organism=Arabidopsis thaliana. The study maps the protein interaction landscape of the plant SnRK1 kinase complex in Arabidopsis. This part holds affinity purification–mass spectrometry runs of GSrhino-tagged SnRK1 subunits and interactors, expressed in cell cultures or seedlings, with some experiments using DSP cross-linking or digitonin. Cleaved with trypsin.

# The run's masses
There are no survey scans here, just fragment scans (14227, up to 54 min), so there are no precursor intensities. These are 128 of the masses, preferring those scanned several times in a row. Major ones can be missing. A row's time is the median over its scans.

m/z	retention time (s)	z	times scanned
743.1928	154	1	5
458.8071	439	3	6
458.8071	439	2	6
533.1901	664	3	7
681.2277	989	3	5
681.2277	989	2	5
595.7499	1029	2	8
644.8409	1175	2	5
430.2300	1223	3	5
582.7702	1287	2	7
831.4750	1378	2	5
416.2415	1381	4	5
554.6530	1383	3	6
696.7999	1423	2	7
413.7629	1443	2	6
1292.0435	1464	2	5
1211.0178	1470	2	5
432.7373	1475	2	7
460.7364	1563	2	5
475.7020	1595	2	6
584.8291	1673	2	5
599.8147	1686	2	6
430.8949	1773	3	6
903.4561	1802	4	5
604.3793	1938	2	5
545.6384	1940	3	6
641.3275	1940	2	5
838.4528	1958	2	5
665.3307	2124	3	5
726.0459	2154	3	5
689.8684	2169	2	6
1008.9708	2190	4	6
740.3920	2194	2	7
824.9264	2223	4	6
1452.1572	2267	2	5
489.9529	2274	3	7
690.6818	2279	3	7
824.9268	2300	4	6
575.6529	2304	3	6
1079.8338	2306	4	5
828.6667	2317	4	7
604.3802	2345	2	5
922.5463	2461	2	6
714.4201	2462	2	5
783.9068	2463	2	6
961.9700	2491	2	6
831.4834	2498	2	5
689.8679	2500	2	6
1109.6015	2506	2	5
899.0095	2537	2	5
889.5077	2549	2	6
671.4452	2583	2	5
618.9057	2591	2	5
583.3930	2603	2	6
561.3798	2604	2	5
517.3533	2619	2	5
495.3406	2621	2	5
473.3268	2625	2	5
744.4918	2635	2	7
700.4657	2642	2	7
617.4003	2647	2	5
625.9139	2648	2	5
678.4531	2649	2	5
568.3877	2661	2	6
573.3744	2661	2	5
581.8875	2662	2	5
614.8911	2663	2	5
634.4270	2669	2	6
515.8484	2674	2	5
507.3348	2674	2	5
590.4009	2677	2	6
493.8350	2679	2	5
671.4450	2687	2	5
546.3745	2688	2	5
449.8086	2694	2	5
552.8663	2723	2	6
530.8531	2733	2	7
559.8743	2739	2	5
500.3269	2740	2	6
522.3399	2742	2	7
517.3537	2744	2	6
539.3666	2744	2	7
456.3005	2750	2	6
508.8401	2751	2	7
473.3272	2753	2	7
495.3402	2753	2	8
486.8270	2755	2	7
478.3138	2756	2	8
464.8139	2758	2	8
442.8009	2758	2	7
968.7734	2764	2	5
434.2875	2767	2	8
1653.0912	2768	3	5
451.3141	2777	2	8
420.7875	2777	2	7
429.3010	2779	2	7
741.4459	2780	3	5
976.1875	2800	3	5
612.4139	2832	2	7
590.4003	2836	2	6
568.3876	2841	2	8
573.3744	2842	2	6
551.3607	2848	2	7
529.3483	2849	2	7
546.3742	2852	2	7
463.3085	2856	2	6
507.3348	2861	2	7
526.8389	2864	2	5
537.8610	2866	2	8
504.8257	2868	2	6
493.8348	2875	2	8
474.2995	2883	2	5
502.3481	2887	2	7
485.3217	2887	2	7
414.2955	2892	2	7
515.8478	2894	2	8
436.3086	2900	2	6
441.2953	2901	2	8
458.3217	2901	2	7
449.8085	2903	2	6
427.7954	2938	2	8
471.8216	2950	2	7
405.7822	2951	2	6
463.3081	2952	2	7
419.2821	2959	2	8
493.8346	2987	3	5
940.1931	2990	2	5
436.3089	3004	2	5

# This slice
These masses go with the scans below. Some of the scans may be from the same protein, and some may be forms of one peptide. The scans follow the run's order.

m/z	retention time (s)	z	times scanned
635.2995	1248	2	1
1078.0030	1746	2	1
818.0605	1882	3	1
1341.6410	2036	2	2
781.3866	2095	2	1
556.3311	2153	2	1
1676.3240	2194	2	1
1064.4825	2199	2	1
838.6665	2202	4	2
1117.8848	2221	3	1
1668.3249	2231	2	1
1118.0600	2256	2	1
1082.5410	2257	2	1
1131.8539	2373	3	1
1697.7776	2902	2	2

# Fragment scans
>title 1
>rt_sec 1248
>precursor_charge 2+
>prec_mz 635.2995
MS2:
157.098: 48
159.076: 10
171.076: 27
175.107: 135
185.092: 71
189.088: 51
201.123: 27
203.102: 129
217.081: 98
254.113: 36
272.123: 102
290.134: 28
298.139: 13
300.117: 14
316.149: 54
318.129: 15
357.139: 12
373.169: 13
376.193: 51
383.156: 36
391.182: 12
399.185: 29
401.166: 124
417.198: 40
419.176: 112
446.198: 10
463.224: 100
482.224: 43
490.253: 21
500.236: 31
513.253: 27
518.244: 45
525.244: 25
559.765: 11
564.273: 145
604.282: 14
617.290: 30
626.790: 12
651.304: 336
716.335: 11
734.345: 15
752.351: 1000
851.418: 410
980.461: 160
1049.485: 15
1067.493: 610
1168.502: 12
Assigned peaks: 376.193 = y4, 463.224 = y5, 564.273 = y6, 651.304 = y7, 752.351 = y8, 851.418 = y9, 980.461 = y10, 1067.493 = y11, 203.102 = b2, 290.134 = b3, 419.176 = b4, 518.244 = b5, 446.198 = y5-NH3, 734.345 = y8-H2O, 482.224 = y10-NH3^2, 1049.485 = y11-H2O, 525.244 = y11-H2O^2, 185.092 = b2-H2O, 272.123 = b3-H2O, 401.166 = b4-H2O, 500.236 = b5-H2O, 175.107 = a2, 391.182 = a4, 626.790 = parent-NH3^2, 171.076 = int(TS-H2O), 189.088 = int(TS), 201.123 = int(VT), 217.081 = int(SE), 298.139 = int(SEV-H2O), 300.117 = int(TSE-H2O), 316.149 = int(SEV), 318.129 = int(TSE), 417.198 = int(TSEV)
ID: TTSEVTSTSGGSR [confident]
From: Probable alpha,alpha-trehalose-phosphate synthase [UDP-forming] 8 (TPS8, Q0WUI9)

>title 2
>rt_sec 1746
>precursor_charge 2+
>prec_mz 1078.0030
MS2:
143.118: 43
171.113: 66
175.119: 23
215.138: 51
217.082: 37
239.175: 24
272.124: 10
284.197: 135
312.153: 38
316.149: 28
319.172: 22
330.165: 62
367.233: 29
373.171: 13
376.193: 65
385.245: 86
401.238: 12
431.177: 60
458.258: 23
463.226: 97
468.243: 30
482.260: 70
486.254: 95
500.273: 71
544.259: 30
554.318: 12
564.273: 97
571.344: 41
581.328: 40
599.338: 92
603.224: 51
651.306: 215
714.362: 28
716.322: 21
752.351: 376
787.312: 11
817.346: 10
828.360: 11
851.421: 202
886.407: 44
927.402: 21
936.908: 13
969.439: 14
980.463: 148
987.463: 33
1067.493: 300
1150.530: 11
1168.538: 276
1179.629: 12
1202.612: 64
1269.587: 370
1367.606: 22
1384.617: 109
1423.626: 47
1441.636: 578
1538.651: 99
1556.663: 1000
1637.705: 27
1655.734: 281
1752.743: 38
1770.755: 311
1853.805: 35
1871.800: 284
Relative to scan 1, this peptide measures about 885.41 Da heavier. Shared peaks include scan 1's y4, y5, y6, y7, y8, y9, y10 and y11.
Assigned peaks: 175.119 = y1, 319.172 = y3, 376.193 = y4, 463.226 = y5, 564.273 = y6, 651.306 = y7, 752.351 = y8, 851.421 = y9, 980.463 = y10, 1067.493 = y11, 1168.538 = y12, 1269.587 = y13, 1384.617 = y14, 1441.636 = y15, 1556.663 = y16, 1655.734 = y17, 1770.755 = y18, 1871.800 = y19, 171.113 = b2, 284.197 = b3, 385.245 = b4, 500.273 = b5, 599.338 = b6, 714.362 = b7, 886.407 = b9, 987.463 = b10, 1150.530 = y12-H2O, 1423.626 = y15-H2O, 1538.651 = y16-H2O, 1752.743 = y18-H2O, 1853.805 = y19-H2O, 927.402 = y19-H2O^2, 367.233 = b4-H2O, 482.260 = b5-H2O, 581.328 = b6-H2O, 143.118 = a2, 571.344 = a6, 215.138 = int(IT), 217.082 = int(TD), 272.124 = int(VDG), 312.153 = int(ITD-H2O), 316.149 = int(TDV), 330.165 = int(ITD), 431.177 = int(TDVD)
ID: GIITDVDGDTTSEVTSTSGGSR [confident]
From: Probable alpha,alpha-trehalose-phosphate synthase [UDP-forming] 8 (TPS8, Q0WUI9)

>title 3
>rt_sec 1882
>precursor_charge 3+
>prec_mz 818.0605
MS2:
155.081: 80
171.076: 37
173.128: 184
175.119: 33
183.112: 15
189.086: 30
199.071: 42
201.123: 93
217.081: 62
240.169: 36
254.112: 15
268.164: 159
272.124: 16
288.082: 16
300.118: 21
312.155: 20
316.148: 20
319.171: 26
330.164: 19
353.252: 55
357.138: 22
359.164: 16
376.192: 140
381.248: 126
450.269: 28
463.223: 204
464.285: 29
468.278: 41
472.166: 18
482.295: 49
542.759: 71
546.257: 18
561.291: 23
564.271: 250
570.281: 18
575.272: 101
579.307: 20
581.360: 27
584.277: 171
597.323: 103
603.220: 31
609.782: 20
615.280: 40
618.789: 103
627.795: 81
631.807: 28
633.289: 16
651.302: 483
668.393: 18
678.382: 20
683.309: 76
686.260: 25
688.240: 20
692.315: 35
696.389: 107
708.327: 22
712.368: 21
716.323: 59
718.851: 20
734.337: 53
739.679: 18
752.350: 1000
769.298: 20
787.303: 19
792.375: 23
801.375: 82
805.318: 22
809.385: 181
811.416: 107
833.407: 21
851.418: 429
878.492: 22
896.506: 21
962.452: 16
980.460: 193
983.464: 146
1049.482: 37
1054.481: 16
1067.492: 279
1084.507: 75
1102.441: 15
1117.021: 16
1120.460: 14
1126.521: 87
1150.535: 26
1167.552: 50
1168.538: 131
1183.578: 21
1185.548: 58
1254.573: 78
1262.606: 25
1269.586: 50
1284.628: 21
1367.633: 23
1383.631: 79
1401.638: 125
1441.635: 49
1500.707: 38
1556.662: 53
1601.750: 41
Compared with scan 2, this peptide measures about 297.17 Da heavier. The peaks in common include scan 2's y8, y9, y10, y11, y12, y13, y15 and y16. Moved by the same mass: scan 2's b2 to 468.278 (b5 here), b3 to 581.360 (b6 here), b6 to 896.506 (b9 here), b9 to 1183.578 (b12 here), b10 to 1284.628 (b13 here).
Assigned peaks: 175.119 = y1, 319.171 = y3, 376.192 = y4, 463.223 = y5, 564.271 = y6, 651.302 = y7, 752.350 = y8, 851.418 = y9, 980.460 = y10, 1067.492 = y11, 1168.538 = y12, 1269.586 = y13, 1441.635 = y15, 1556.662 = y16, 1049.482 = y21^2, 1126.521 = y23^2, 201.123 = b2, 468.278 = b5, 581.360 = b6, 896.506 = b9, 1183.578 = b12, 1284.628 = b13, 1601.750 = b16, 359.164 = y4-NH3, 546.257 = y6-H2O, 633.289 = y7-H2O, 734.337 = y8-H2O, 833.407 = y9-H2O, 962.452 = y10-H2O, 1150.535 = y12-H2O, 1167.552 = y24-NH3^2, 183.112 = b2-H2O, 450.269 = b5-H2O, 878.492 = b9-H2O, 173.128 = a2, 155.081 = int(PG), 171.076 = int(TS-H2O), 189.086 = int(TS), 199.071 = int(TD-H2O), 217.081 = int(TD), 268.164 = int(PGI), 272.124 = int(VDG), 288.082 = int(DGD), 312.155 = int(ITD-H2O), 316.148 = int(TDV), 330.164 = int(ITD), 381.248 = int(PGII), 482.295 = int(PGIIT), 597.323 = int(PGIITD)
ID: TVPGIITDVDGDTTSEVTSTSGGSR [fairly confident]
From: Probable alpha,alpha-trehalose-phosphate synthase [UDP-forming] 8 (TPS8, Q0WUI9)

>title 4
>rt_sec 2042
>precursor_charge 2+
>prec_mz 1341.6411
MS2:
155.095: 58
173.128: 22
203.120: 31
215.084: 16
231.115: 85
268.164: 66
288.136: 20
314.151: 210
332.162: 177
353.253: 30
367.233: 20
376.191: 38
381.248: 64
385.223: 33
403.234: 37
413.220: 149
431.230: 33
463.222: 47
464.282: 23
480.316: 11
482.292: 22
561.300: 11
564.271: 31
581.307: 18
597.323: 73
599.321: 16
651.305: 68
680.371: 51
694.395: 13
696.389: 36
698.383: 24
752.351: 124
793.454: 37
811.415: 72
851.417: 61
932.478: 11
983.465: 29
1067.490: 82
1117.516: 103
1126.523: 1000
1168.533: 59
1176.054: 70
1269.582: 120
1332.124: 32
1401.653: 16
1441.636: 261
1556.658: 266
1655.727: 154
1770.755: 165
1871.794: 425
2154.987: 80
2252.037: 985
Relative to scan 3, this peptide measures about 230.11 Da heavier. The peaks in common include scan 3's y8, y9, y11, y12, y13, y15, y16 and y23^2. Shifted by that mass: scan 3's b2 to 431.230 (b4 here), b5 to 698.383 (b7 here).
Assigned peaks: 376.191 = y4, 463.222 = y5, 564.271 = y6, 651.305 = y7, 752.351 = y8, 851.417 = y9, 1067.490 = y11, 1168.533 = y12, 1269.582 = y13, 1441.636 = y15, 1556.658 = y16, 1655.727 = y17, 1770.755 = y18, 1871.794 = y19, 2154.987 = y22, 2252.037 = y23, 1126.523 = y23^2, 1176.054 = y24^2, 231.115 = b2, 332.162 = b3, 431.230 = b4, 698.383 = b7, 1117.516 = y23-H2O^2, 314.151 = b3-H2O, 413.220 = b4-H2O, 680.371 = b7-H2O, 793.454 = b8-H2O, 203.120 = a2, 403.234 = a4, 268.164 = int(PGI), 367.233 = int(VPGI), 381.248 = int(PGII), 482.292 = int(PGIIT), 597.323 = int(PGIITD)
ID: VMTVPGIITDVDGDTTSEVTSTSGGSR [confident]
From: Probable alpha,alpha-trehalose-phosphate synthase [UDP-forming] 8 (TPS8, Q0WUI9)

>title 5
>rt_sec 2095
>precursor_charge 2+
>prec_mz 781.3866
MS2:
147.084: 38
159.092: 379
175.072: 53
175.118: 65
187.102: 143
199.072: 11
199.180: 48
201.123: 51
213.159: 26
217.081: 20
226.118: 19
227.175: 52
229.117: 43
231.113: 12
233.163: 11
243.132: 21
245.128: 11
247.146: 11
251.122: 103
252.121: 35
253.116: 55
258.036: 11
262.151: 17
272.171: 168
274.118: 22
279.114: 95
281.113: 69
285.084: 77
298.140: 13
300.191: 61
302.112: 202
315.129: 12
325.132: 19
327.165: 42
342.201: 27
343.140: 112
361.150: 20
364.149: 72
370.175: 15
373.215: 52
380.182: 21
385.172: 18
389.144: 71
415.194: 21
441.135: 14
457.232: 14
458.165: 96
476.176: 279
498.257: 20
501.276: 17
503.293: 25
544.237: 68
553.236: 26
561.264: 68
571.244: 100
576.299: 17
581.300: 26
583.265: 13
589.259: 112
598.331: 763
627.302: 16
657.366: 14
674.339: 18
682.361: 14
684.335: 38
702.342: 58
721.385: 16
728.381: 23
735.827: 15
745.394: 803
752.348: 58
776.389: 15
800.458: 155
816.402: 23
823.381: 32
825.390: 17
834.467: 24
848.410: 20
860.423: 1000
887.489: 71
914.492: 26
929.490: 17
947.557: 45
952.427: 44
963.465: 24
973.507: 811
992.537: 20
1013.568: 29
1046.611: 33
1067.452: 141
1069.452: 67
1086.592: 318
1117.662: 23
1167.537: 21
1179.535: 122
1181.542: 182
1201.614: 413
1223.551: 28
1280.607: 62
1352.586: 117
Assigned peaks: 175.118 = y1, 272.171 = y2, 373.215 = y3, 501.276 = y4, 598.331 = y5, 745.394 = y6, 860.423 = y7, 973.507 = y8, 1086.592 = y9, 1201.614 = y10, 175.072 = b2, 361.150 = b3, 476.176 = b4, 589.259 = b5, 702.342 = b6, 581.300 = y5-NH3, 343.140 = b3-H2O, 458.165 = b4-H2O, 571.244 = b5-H2O, 684.335 = b6-H2O, 561.264 = a5, 199.180 = int(LL-CO), 201.123 = int(DL-CO), 226.118 = int(PQ), 227.175 = int(LL), 229.117 = int(DL), 245.128 = int(FP), 274.118 = int(SW), 302.112 = int(WD), 327.165 = int(PQT), 342.201 = int(DLL), 389.144 = int(SWD), 415.194 = int(WDL), 159.092 = imm W
ID: SSWDLLDFPQTPR [confident]
From: Probable alpha,alpha-trehalose-phosphate synthase [UDP-forming] 8 (TPS8, Q0WUI9)

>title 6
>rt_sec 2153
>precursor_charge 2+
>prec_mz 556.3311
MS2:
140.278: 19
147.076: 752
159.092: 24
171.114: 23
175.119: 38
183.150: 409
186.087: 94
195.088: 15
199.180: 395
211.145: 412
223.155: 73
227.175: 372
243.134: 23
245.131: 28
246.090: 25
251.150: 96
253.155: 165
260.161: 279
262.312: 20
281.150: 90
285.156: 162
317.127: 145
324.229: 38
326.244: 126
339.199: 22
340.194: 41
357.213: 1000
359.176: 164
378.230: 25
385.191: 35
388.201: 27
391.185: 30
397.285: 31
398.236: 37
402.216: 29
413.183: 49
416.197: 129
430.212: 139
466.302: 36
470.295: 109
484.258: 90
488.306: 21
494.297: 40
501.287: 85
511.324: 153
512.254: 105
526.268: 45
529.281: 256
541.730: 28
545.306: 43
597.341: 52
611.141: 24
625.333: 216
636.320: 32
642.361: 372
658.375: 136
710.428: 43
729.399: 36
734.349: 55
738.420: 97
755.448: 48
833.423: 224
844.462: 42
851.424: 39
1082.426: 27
Assigned peaks: 147.076 = y1, 260.161 = y2, 357.213 = y3, 470.295 = y4, 227.175 = b2, 326.244 = b3, 397.285 = b4, 511.324 = b5, 642.361 = b6, 755.448 = b7, 243.134 = y2-NH3, 494.297 = b5-NH3, 625.333 = b6-NH3, 738.420 = b7-NH3, 199.180 = a2, 171.114 = int(VA), 183.150 = int(LP-CO), 186.087 = int(AN), 211.145 = int(LP), 245.131 = int(ML), 246.090 = int(NM), 285.156 = int(VAN), 317.127 = int(ANM), 324.229 = int(LPL), 359.176 = int(NML), 416.197 = int(VANM), 430.212 = int(ANML)
ID: IIVANMLPLQ [confident]
From: Probable alpha,alpha-trehalose-phosphate synthase [UDP-forming] 8 (TPS8, Q0WUI9) (or a close relative)

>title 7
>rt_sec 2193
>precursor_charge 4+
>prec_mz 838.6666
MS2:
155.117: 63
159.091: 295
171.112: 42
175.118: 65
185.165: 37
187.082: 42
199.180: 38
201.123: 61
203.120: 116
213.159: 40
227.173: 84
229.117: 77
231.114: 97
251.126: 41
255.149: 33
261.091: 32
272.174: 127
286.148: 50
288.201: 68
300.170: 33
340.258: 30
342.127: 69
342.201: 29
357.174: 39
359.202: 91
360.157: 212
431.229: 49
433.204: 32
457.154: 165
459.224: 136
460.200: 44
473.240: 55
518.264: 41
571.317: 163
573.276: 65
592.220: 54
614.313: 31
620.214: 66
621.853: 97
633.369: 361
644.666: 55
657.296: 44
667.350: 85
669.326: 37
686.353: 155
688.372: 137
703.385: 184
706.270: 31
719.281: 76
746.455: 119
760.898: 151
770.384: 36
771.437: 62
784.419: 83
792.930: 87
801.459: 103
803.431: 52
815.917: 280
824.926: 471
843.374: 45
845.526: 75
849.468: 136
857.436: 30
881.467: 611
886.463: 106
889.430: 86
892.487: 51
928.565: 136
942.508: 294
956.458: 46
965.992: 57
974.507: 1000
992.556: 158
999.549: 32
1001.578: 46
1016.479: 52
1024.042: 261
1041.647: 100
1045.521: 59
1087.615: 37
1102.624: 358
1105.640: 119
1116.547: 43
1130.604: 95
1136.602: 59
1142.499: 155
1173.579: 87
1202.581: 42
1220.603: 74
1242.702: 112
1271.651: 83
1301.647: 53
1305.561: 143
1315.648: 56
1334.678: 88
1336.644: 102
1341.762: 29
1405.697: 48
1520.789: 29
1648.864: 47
Assigned peaks: 175.118 = y1, 288.201 = y2, 633.369 = y5, 746.455 = y6, 845.526 = y7, 992.556 = y8, 1105.640 = y9, 1242.702 = y10, 621.853 = y10^2, 703.385 = y11^2, 1520.789 = y12, 760.898 = y12^2, 824.926 = y13^2, 881.467 = y14^2, 974.507 = y15^2, 1024.042 = y16^2, 1220.603 = y19^2, 889.430 = y21^3, 231.114 = b2, 360.157 = b3, 459.224 = b4, 686.353 = b6, 1142.499 = b10, 1305.561 = b11, 928.565 = y8-CH4SO, 1041.647 = y9-CH4SO, 1341.762 = y11-CH4SO, 792.930 = y13-CH4SO^2, 815.917 = y13-H2O^2, 849.468 = y14-CH4SO^2, 942.508 = y15-CH4SO^2, 965.992 = y15-NH3^2, 669.326 = b6-NH3, 203.120 = a2, 431.229 = a4, 185.165 = int(VI-CO), 201.123 = int(EV-CO), 213.159 = int(VI), 229.117 = int(EV), 261.091 = int(ME), 272.174 = int(WI-CO), 300.170 = int(WI), 342.127 = int(PED), 342.201 = int(EVI), 357.174 = int(IQD), 457.154 = int(PEDD), 473.240 = int(MEVI), 620.214 = int(PEDDY), 719.281 = int(PEDDYV), 159.091 = imm W
ID: VMEVINPEDDYVWIQDYHLM[+15.9949]VLPTFLR [confident]
From: Probable alpha,alpha-trehalose-phosphate synthase [UDP-forming] 8 (TPS8, Q0WUI9)

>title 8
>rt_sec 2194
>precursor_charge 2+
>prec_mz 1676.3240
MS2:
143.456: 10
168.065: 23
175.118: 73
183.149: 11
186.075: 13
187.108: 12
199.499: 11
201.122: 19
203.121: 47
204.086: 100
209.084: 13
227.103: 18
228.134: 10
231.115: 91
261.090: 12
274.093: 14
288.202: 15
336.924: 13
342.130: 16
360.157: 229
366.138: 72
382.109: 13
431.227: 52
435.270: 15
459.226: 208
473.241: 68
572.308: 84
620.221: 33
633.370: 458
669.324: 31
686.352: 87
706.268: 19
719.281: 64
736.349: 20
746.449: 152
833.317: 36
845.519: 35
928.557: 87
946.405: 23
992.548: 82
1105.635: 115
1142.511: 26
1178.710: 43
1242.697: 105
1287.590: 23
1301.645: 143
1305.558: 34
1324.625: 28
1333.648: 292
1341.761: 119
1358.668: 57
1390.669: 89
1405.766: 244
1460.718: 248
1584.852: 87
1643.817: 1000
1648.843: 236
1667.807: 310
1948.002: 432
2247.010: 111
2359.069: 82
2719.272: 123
The same neutral mass as scan 7, in a different charge state and at about the same time. Shared peaks include that scan's y1, y2, y5, y6, y7, y8, y9 and y10.
Assigned peaks: 175.118 = y1, 288.202 = y2, 435.270 = y3, 633.370 = y5, 746.449 = y6, 845.519 = y7, 992.548 = y8, 1105.635 = y9, 1242.697 = y10, 1405.766 = y11, 1648.843 = y13, 1948.002 = y15, 1333.648 = y21^2, 1390.669 = y22^2, 231.115 = b2, 360.157 = b3, 459.226 = b4, 572.308 = b5, 686.352 = b6, 1142.511 = b10, 1305.558 = b11, 2247.010 = b18, 2719.272 = b22, 928.557 = y8-CH4SO, 1341.761 = y11-CH4SO, 1584.852 = y13-CH4SO, 1301.645 = y21-CH4SO^2, 1324.625 = y21-H2O^2, 1358.668 = y22-CH4SO^2, 669.324 = b6-NH3, 203.121 = a2, 431.227 = a4, 1667.807 = parent-NH3^2, 227.103 = int(PE), 228.134 = int(IN), 261.090 = int(ME), 342.130 = int(PED), 473.241 = int(MEVI), 620.221 = int(PEDDY), 719.281 = int(PEDDYV)
ID: VMEVINPEDDYVWIQDYHLM[+15.9949]VLPTFLR [confident]
From: Probable alpha,alpha-trehalose-phosphate synthase [UDP-forming] 8 (TPS8, Q0WUI9)

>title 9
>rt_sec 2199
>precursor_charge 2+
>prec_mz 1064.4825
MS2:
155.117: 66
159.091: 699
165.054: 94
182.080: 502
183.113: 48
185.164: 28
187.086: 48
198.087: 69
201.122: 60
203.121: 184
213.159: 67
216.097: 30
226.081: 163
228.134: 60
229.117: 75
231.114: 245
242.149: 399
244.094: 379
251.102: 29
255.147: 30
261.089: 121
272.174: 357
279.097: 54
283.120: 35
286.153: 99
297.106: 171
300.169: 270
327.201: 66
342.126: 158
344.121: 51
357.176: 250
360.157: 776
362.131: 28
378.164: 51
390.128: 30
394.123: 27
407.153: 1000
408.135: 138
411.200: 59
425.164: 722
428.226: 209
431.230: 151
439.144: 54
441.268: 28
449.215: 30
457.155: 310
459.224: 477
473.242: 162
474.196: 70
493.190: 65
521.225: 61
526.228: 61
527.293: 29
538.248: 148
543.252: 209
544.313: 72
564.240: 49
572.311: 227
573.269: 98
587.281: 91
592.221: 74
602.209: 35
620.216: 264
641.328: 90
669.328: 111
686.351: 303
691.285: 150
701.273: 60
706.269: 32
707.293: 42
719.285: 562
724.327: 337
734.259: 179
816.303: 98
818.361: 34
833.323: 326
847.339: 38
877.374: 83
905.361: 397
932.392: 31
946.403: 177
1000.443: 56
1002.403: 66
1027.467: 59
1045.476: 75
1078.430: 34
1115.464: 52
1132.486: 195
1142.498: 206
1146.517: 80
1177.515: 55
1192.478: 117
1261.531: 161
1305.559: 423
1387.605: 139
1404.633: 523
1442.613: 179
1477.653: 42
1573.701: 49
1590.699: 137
Relative to scan 8, this peptide measures about 1223.68 Da lighter. Recurring here: that scan's b2, b3, b4, b5, b6, b10 and b11. Moved by the same mass: that scan's y11 to 182.080 (y1 here), y13 to 425.164 (y3 here), y15 to 724.327 (y5 here).
Assigned peaks: 182.080 = y1, 297.106 = y2, 425.164 = y3, 538.248 = y4, 724.327 = y5, 1442.613 = y11, 231.114 = b2, 360.157 = b3, 459.224 = b4, 572.311 = b5, 686.351 = b6, 1027.467 = b9, 1142.498 = b10, 1305.559 = b11, 1404.633 = b12, 1590.699 = b13, 279.097 = y2-H2O, 407.153 = y3-H2O, 408.135 = y3-NH3, 521.225 = y4-NH3, 707.293 = y5-NH3, 669.328 = b6-NH3, 1387.605 = b12-NH3, 203.121 = a2, 431.230 = a4, 544.313 = a5, 185.164 = int(VI-CO), 201.122 = int(EV-CO), 213.159 = int(VI), 216.097 = int(QD-CO), 228.134 = int(IN), 229.117 = int(EV), 242.149 = int(IQ), 244.094 = int(QD), 261.089 = int(ME), 272.174 = int(WI-CO), 286.153 = int(VW), 300.169 = int(WI), 327.201 = int(VIN), 342.126 = int(PED), 357.176 = int(IQD), 378.164 = int(DYV), 394.123 = int(DDY), 428.226 = int(WIQ), 449.215 = int(YVW), 457.155 = int(PEDD), 473.242 = int(MEVI), 493.190 = int(DDYV), 527.293 = int(VWIQ), 543.252 = int(WIQD), 564.240 = int(DYVW), 620.216 = int(PEDDY), 719.285 = int(PEDDYV), 159.091 = imm W
ID: VMEVINPEDDYVWIQDY [confident]
From: Probable alpha,alpha-trehalose-phosphate synthase [UDP-forming] 8 (TPS8, Q0WUI9)

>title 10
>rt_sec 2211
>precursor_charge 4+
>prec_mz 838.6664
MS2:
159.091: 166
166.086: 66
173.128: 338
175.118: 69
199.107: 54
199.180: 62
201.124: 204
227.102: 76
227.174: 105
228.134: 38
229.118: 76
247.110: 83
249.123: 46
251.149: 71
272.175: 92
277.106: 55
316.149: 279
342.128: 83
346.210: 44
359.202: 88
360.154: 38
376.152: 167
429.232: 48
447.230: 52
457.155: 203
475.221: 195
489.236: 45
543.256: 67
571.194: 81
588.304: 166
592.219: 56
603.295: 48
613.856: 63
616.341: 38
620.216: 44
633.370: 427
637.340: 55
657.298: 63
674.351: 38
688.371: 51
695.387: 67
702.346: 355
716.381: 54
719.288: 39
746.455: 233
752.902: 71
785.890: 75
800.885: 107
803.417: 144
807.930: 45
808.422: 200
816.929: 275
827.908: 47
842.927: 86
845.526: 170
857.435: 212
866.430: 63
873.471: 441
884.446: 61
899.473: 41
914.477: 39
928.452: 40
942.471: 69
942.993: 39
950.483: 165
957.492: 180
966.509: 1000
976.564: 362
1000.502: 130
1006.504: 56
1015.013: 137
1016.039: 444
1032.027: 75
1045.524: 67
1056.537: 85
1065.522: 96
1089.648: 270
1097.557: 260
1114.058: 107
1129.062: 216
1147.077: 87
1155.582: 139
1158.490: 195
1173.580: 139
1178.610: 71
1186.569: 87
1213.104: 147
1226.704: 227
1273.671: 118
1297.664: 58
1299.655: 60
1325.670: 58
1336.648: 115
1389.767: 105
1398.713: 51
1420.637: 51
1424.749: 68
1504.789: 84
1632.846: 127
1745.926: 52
The same precursor as scan 7 and at about the same time. A modification may sit on another residue here, which would move the fragments between the two sites. Recurring here: that scan's y1, y5, y6 and y7.
Assigned peaks: 175.118 = y1, 633.370 = y5, 746.455 = y6, 845.526 = y7, 976.564 = y8, 1089.648 = y9, 1226.704 = y10, 613.856 = y10^2, 1389.767 = y11, 695.387 = y11^2, 1504.789 = y12, 752.902 = y12^2, 1632.846 = y13, 816.929 = y13^2, 1745.926 = y14, 873.471 = y14^2, 966.509 = y15^2, 1016.039 = y16^2, 247.110 = b2, 376.152 = b3, 475.221 = b4, 588.304 = b5, 702.346 = b6, 928.452 = b8, 1158.490 = b10, 1420.637 = b12, 616.341 = y5-NH3, 807.930 = y13-H2O^2, 808.422 = y13-NH3^2, 674.351 = a6, 199.107 = int(PT), 201.124 = int(EV-CO), 227.102 = int(PE), 228.134 = int(IN), 229.118 = int(EV), 249.123 = int(TF), 251.149 = int(HL), 342.128 = int(PED), 457.155 = int(PEDD), 489.236 = int(M[+15.9949]EVI), 543.256 = int(WIQD), 620.216 = int(PEDDY), 719.288 = int(PEDDYV), 159.091 = imm W
ID: VM[+15.9949]EVINPEDDYVWIQDYHLMVLPTFLR [confident]
From: Probable alpha,alpha-trehalose-phosphate synthase [UDP-forming] 8 (TPS8, Q0WUI9)

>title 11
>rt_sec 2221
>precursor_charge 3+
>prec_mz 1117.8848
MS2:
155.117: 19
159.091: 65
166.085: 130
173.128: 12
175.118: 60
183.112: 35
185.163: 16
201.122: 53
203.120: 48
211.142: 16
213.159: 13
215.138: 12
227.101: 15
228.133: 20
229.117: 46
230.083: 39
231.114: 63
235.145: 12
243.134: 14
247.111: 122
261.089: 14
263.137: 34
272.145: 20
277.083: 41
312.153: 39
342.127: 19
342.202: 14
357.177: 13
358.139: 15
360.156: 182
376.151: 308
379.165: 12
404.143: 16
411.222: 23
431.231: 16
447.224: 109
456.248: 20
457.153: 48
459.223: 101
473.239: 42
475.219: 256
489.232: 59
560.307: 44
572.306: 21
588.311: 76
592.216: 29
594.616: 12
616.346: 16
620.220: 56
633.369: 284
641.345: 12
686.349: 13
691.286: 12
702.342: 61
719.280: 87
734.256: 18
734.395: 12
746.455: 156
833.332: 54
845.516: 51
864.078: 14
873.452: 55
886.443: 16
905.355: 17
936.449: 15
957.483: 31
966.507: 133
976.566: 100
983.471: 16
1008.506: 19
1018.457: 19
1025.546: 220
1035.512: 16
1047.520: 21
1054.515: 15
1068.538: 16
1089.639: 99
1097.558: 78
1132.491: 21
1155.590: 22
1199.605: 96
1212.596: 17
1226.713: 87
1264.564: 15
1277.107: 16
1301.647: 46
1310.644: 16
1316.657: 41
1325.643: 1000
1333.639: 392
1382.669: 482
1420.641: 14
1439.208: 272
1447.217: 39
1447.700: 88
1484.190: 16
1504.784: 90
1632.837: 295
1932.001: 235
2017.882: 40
Same neutral mass as scan 8, in a different charge state and at about the same time. A modification may sit on another residue here, which would move the fragments between the two sites. Recurring here: scan 8's y1, y5, y6 and y7.
Assigned peaks: 175.118 = y1, 633.369 = y5, 746.455 = y6, 845.516 = y7, 976.566 = y8, 1089.639 = y9, 1226.713 = y10, 1504.784 = y12, 1632.837 = y13, 873.452 = y14^2, 1932.001 = y15, 966.507 = y15^2, 1097.558 = y17^2, 1212.596 = y19^2, 1277.107 = y20^2, 1325.643 = y21^2, 1382.669 = y22^2, 1439.208 = y23^2, 247.111 = b2, 376.151 = b3, 475.219 = b4, 588.311 = b5, 702.342 = b6, 1420.641 = b12, 616.346 = y5-NH3, 1316.657 = y21-H2O^2, 183.112 = b2-CH4SO, 312.153 = b3-CH4SO, 358.139 = b3-H2O, 411.222 = b4-CH4SO, 447.224 = a4, 560.307 = a5, 185.163 = int(VI-CO), 201.122 = int(EV-CO), 203.120 = int(MV-CO), 211.142 = int(LP), 213.159 = int(VI), 227.101 = int(PE), 228.133 = int(IN), 229.117 = int(EV), 231.114 = int(MV), 235.145 = int(YV-CO), 263.137 = int(YV), 277.083 = int(M[+15.9949]E), 342.127 = int(PED), 342.202 = int(EVI), 357.177 = int(IQD), 457.153 = int(PEDD), 489.232 = int(M[+15.9949]EVI), 620.220 = int(PEDDY), 719.280 = int(PEDDYV), 159.091 = imm W
ID: VM[+15.9949]EVINPEDDYVWIQDYHLMVLPTFLR [confident]
From: Probable alpha,alpha-trehalose-phosphate synthase [UDP-forming] 8 (TPS8, Q0WUI9)

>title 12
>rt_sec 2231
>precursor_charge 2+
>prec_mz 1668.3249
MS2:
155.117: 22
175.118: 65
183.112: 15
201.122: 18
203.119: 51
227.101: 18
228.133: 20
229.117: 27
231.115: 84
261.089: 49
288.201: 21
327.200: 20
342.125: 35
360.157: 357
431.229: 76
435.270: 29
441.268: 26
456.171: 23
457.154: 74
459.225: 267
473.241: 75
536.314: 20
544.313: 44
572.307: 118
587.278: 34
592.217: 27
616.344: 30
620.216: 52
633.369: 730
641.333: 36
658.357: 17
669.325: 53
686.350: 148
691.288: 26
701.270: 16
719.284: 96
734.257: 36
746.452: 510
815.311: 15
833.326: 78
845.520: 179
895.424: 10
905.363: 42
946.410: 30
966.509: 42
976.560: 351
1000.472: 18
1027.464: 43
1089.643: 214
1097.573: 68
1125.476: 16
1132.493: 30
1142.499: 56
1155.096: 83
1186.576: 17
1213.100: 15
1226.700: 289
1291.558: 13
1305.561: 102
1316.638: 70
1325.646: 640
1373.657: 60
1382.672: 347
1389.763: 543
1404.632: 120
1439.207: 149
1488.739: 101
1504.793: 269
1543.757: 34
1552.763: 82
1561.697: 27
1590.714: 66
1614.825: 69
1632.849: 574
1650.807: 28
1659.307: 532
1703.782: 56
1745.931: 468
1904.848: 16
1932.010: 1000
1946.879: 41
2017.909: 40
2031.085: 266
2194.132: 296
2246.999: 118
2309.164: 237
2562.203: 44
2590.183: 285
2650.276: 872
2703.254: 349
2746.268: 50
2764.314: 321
Compared with scan 11, this peptide measures about 16.00 Da lighter. Shared peaks include scan 11's y12, y13, y15, y15^2, y17^2, y21^2, y22^2 and y23^2. Shifted by that mass: scan 11's b2 to 231.115, b3 to 360.157, b4 to 459.225, b5 to 572.307, b6 to 686.350.
Assigned peaks: 175.118 = y1, 288.201 = y2, 435.270 = y3, 536.314 = y4, 633.369 = y5, 746.452 = y6, 845.520 = y7, 976.560 = y8, 1089.643 = y9, 1226.700 = y10, 1389.763 = y11, 1504.793 = y12, 1632.849 = y13, 1745.931 = y14, 1932.010 = y15, 966.509 = y15^2, 2031.085 = y16, 2194.132 = y17, 1097.573 = y17^2, 2309.164 = y18, 1155.096 = y18^2, 2650.276 = y21, 1325.646 = y21^2, 2764.314 = y22, 1382.672 = y22^2, 1439.207 = y23^2, 1488.739 = y24^2, 231.115 = b2, 360.157 = b3, 459.225 = b4, 572.307 = b5, 686.350 = b6, 1027.464 = b9, 1142.499 = b10, 1305.561 = b11, 1404.632 = b12, 1590.714 = b13, 1703.782 = b14, 1946.879 = b16, 2246.999 = b18, 2590.183 = b21, 2703.254 = b22, 616.344 = y5-NH3, 1614.825 = y13-H2O, 1316.638 = y21-H2O^2, 1373.657 = y22-H2O^2, 669.325 = b6-NH3, 895.424 = b8-NH3, 1125.476 = b10-NH3, 203.119 = a2, 431.229 = a4, 544.313 = a5, 658.357 = a6, 2562.203 = a21, 1659.307 = parent-H2O^2, 201.122 = int(EV-CO), 227.101 = int(PE), 228.133 = int(IN), 229.117 = int(EV), 261.089 = int(ME), 327.200 = int(VIN), 342.125 = int(PED), 456.171 = int(NPED), 457.154 = int(PEDD), 473.241 = int(MEVI), 620.216 = int(PEDDY), 719.284 = int(PEDDYV)
ID: VMEVINPEDDYVWIQDYHLMVLPTFLR [confident]
From: Probable alpha,alpha-trehalose-phosphate synthase [UDP-forming] 8 (TPS8, Q0WUI9)

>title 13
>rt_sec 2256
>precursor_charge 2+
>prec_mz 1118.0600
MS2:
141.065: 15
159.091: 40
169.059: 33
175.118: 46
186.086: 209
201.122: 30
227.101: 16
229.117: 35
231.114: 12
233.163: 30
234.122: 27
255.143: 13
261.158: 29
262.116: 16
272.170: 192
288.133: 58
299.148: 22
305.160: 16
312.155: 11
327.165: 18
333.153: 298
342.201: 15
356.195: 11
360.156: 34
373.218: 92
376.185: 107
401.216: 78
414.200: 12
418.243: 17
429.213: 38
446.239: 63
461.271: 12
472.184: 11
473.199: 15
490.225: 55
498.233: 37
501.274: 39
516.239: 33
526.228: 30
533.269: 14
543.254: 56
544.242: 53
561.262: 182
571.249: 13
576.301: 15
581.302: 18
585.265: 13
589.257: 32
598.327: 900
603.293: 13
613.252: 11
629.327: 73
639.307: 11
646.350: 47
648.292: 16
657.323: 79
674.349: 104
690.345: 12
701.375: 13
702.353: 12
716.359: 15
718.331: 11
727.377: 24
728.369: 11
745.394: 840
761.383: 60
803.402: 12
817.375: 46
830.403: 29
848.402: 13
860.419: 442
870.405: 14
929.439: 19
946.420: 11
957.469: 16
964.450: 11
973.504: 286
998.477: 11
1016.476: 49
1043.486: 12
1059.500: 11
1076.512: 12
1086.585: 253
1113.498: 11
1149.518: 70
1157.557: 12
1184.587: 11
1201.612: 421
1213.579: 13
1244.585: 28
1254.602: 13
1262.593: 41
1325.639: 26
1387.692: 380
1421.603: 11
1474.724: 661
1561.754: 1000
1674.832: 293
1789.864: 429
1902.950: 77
Compared with scan 5, this peptide measures about 673.35 Da heavier. Recurring here: scan 5's y3, y4, y5, y6, y7, y8, y9 and y10. Moved by the same mass: that scan's b2 to 848.402 (b8 here), b4 to 1149.518 (b10 here), b5 to 1262.593 (b11 here).
Assigned peaks: 175.118 = y1, 272.170 = y2, 373.218 = y3, 501.274 = y4, 598.327 = y5, 745.394 = y6, 860.419 = y7, 973.504 = y8, 1086.585 = y9, 1201.612 = y10, 1387.692 = y11, 1474.724 = y12, 1561.754 = y13, 1674.832 = y14, 1789.864 = y15, 1902.950 = y16, 186.086 = b2, 333.153 = b3, 446.239 = b4, 561.262 = b5, 674.349 = b6, 761.383 = b7, 848.402 = b8, 1149.518 = b10, 1262.593 = b11, 255.143 = y2-NH3, 356.195 = y3-NH3, 581.302 = y5-NH3, 727.377 = y6-H2O, 728.369 = y6-NH3, 1184.587 = y10-NH3, 169.059 = b2-NH3, 429.213 = b4-NH3, 543.254 = b5-H2O, 544.242 = b5-NH3, 657.323 = b6-NH3, 830.403 = b8-H2O, 1016.476 = b9-H2O, 1244.585 = b11-H2O, 305.160 = a3, 418.243 = a4, 533.269 = a5, 646.350 = a6, 201.122 = int(LS), 229.117 = int(LD), 233.163 = int(FL-CO), 234.122 = int(NF-CO), 261.158 = int(FL), 262.116 = int(NF), 327.165 = int(PQT), 342.201 = int(LDL), 360.156 = int(DFP), 376.185 = int(FLD), 490.225 = int(NFLD), 159.091 = imm W
ID: ANFLDLSSWDLLDFPQTPR [confident]
From: Probable alpha,alpha-trehalose-phosphate synthase [UDP-forming] 8 (TPS8, Q0WUI9)

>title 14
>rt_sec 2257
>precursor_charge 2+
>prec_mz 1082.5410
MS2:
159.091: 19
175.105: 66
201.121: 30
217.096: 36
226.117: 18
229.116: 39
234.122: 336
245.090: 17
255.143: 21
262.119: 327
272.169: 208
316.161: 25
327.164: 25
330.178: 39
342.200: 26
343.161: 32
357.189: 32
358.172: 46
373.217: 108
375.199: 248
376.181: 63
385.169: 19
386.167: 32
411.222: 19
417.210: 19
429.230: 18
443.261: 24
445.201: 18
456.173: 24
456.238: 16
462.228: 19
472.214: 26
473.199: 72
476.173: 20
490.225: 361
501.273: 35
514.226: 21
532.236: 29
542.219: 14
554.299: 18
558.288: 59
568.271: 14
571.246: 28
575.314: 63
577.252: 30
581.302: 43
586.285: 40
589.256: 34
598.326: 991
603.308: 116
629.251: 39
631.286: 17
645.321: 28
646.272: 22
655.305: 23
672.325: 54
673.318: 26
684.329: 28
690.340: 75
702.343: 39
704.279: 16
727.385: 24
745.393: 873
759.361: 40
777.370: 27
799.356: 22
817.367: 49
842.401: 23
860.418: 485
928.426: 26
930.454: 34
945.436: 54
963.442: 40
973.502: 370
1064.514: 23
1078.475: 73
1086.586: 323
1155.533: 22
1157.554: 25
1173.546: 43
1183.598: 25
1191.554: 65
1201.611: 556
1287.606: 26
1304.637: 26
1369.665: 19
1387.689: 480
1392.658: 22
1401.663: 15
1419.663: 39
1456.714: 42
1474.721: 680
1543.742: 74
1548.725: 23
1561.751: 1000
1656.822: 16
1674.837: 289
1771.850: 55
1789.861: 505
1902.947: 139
Relative to scan 13, the neutral mass is about 71.04 Da lighter. Shared peaks include that scan's y9, y10, y11, y12, y13, y14, y15 and y16. Moved by the same mass: that scan's b3 to 262.119 (b2 here), b4 to 375.199 (b3 here), b5 to 490.225 (b4 here), b6 to 603.308 (b5 here), b7 to 690.340 (b6 here).
Assigned peaks: 272.169 = y2, 373.217 = y3, 501.273 = y4, 598.326 = y5, 745.393 = y6, 860.418 = y7, 973.502 = y8, 1086.586 = y9, 1201.611 = y10, 1387.689 = y11, 1474.721 = y12, 1561.751 = y13, 1674.837 = y14, 1789.861 = y15, 1902.947 = y16, 262.119 = b2, 375.199 = b3, 490.225 = b4, 603.308 = b5, 690.340 = b6, 777.370 = b7, 963.442 = b8, 1078.475 = b9, 1191.554 = b10, 1304.637 = b11, 1419.663 = b12, 255.143 = y2-NH3, 581.302 = y5-NH3, 727.385 = y6-H2O, 842.401 = y7-H2O, 1183.598 = y10-H2O, 1456.714 = y12-H2O, 1543.742 = y13-H2O, 1656.822 = y14-H2O, 1771.850 = y15-H2O, 245.090 = b2-NH3, 357.189 = b3-H2O, 358.172 = b3-NH3, 472.214 = b4-H2O, 473.199 = b4-NH3, 586.285 = b5-NH3, 672.325 = b6-H2O, 673.318 = b6-NH3, 759.361 = b7-H2O, 945.436 = b8-H2O, 1173.546 = b10-H2O, 1287.606 = b11-NH3, 1401.663 = b12-H2O, 1548.725 = b13-H2O, 234.122 = a2, 462.228 = a4, 575.314 = a5, 201.121 = int(LS), 226.117 = int(PQ), 229.116 = int(LD), 327.164 = int(PQT), 342.200 = int(LDL), 376.181 = int(FLD), 429.230 = int(LDLS), 476.173 = int(SSWD), 159.091 = imm W
ID: NFLDLSSWDLLDFPQTPR [confident]
From: Probable alpha,alpha-trehalose-phosphate synthase [UDP-forming] 8 (TPS8, Q0WUI9)

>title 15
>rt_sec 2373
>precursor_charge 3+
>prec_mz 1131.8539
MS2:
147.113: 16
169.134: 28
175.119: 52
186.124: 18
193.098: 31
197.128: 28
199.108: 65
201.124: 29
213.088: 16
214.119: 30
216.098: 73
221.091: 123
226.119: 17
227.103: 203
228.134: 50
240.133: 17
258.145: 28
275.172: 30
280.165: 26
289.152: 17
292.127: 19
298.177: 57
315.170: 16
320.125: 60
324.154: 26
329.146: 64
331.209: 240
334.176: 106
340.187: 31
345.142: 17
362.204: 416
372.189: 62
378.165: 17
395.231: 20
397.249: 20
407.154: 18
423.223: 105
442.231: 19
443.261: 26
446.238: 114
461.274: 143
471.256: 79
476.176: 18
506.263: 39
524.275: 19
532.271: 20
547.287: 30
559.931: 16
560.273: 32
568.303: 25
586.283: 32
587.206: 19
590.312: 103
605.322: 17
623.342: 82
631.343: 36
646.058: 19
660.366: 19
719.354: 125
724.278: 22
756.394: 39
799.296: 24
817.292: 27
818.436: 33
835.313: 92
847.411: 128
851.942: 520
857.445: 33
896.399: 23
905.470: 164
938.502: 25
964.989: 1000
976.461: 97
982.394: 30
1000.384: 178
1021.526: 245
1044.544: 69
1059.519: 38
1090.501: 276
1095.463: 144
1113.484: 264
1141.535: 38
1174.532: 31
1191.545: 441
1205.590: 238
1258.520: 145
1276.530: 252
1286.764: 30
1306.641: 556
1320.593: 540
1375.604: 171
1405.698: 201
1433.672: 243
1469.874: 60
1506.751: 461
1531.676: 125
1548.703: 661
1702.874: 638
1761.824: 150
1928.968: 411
Assigned peaks: 147.113 = y1, 275.172 = y2, 362.204 = y3, 461.274 = y4, 590.312 = y5, 719.354 = y6, 847.411 = y7, 976.461 = y8, 1090.501 = y9, 1191.545 = y10, 1320.593 = y11, 1433.672 = y12, 1548.703 = y13, 1761.824 = y15, 1059.519 = y19^2, 320.125 = b3, 407.154 = b4, 724.278 = b7, 1000.384 = b9, 1113.484 = b10, 1276.530 = b11, 1375.604 = b12, 258.145 = y2-NH3, 443.261 = y4-H2O, 1174.532 = y10-NH3, 1531.676 = y13-NH3, 476.176 = b5-H2O, 835.313 = b8-H2O, 982.394 = b9-H2O, 1095.463 = b10-H2O, 1258.520 = b11-H2O, 292.127 = a3, 186.124 = int(NV-CO), 201.124 = int(SL), 214.119 = int(NV), 216.098 = int(TN), 228.134 = int(LN), 329.146 = int(NVD), 345.142 = int(ETN), 372.189 = int(GSLN), 378.165 = int(TEF), 442.231 = int(LNVD)
ID: DGFSSETEFLYVGSLNVDIETNEQEEVSQK [confident]
From: Probable alpha,alpha-trehalose-phosphate synthase [UDP-forming] 8 (TPS8, Q0WUI9)

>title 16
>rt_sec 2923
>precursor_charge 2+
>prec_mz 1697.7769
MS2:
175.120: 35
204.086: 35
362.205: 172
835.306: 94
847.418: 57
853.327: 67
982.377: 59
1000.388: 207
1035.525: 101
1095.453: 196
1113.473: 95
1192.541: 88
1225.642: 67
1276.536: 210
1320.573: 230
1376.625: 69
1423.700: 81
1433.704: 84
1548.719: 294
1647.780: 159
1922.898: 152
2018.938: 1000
Assigned peaks: 362.205 = y3, 847.418 = y7, 1320.573 = y11, 1433.704 = y12, 1548.719 = y13, 1647.780 = y14, 2018.938 = y18, 853.327 = b8, 1000.388 = b9, 1113.473 = b10, 1276.536 = b11, 835.306 = b8-H2O, 982.377 = b9-H2O, 1095.453 = b10-H2O
ID: DGFSSETEFLYVGSLNVDIETNEQEEVSQK via the M+1 peak [fairly confident]
From: Probable alpha,alpha-trehalose-phosphate synthase [UDP-forming] 8 (TPS8, Q0WUI9)

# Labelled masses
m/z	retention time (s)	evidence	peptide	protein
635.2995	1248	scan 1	TTSEVTSTSGGSR	TPS8
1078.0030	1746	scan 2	GIITDVDGDTTSEVTSTSGGSR	TPS8
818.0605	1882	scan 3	TVPGIITDVDGDTTSEVTSTSGGSR	TPS8
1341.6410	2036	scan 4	VMTVPGIITDVDGDTTSEVTSTSGGSR	TPS8
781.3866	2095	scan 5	SSWDLLDFPQTPR	TPS8
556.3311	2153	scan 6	IIVANMLPLQ	TPS8 (or a close relative)
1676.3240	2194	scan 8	VMEVINPEDDYVWIQDYHLM[+15.9949]VLPTFLR	TPS8
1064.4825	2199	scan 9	VMEVINPEDDYVWIQDY	TPS8
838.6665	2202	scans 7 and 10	VMEVINPEDDYVWIQDYHLM[+15.9949]VLPTFLR	TPS8
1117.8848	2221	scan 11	VM[+15.9949]EVINPEDDYVWIQDYHLMVLPTFLR	TPS8
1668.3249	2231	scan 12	VMEVINPEDDYVWIQDYHLMVLPTFLR	TPS8
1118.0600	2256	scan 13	ANFLDLSSWDLLDFPQTPR	TPS8
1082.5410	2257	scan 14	NFLDLSSWDLLDFPQTPR	TPS8
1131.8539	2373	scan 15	DGFSSETEFLYVGSLNVDIETNEQEEVSQK	TPS8
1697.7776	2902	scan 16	DGFSSETEFLYVGSLNVDIETNEQEEVSQK via the M+1 peak	TPS8

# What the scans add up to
- Scans 1, 2, 3, 4, 5, 6, 7, 8, 9, 10, 11, 12, 13, 14, 15 and 16: 11 peptides of Probable alpha,alpha-trehalose-phosphate synthase [UDP-forming] 8 (TPS8, Q0WUI9). These scans cover residues 7-25, 30-56, 60-69, 94-123 and 189-215 of its 856 residues. 1 of the peptides could also come from a close relative.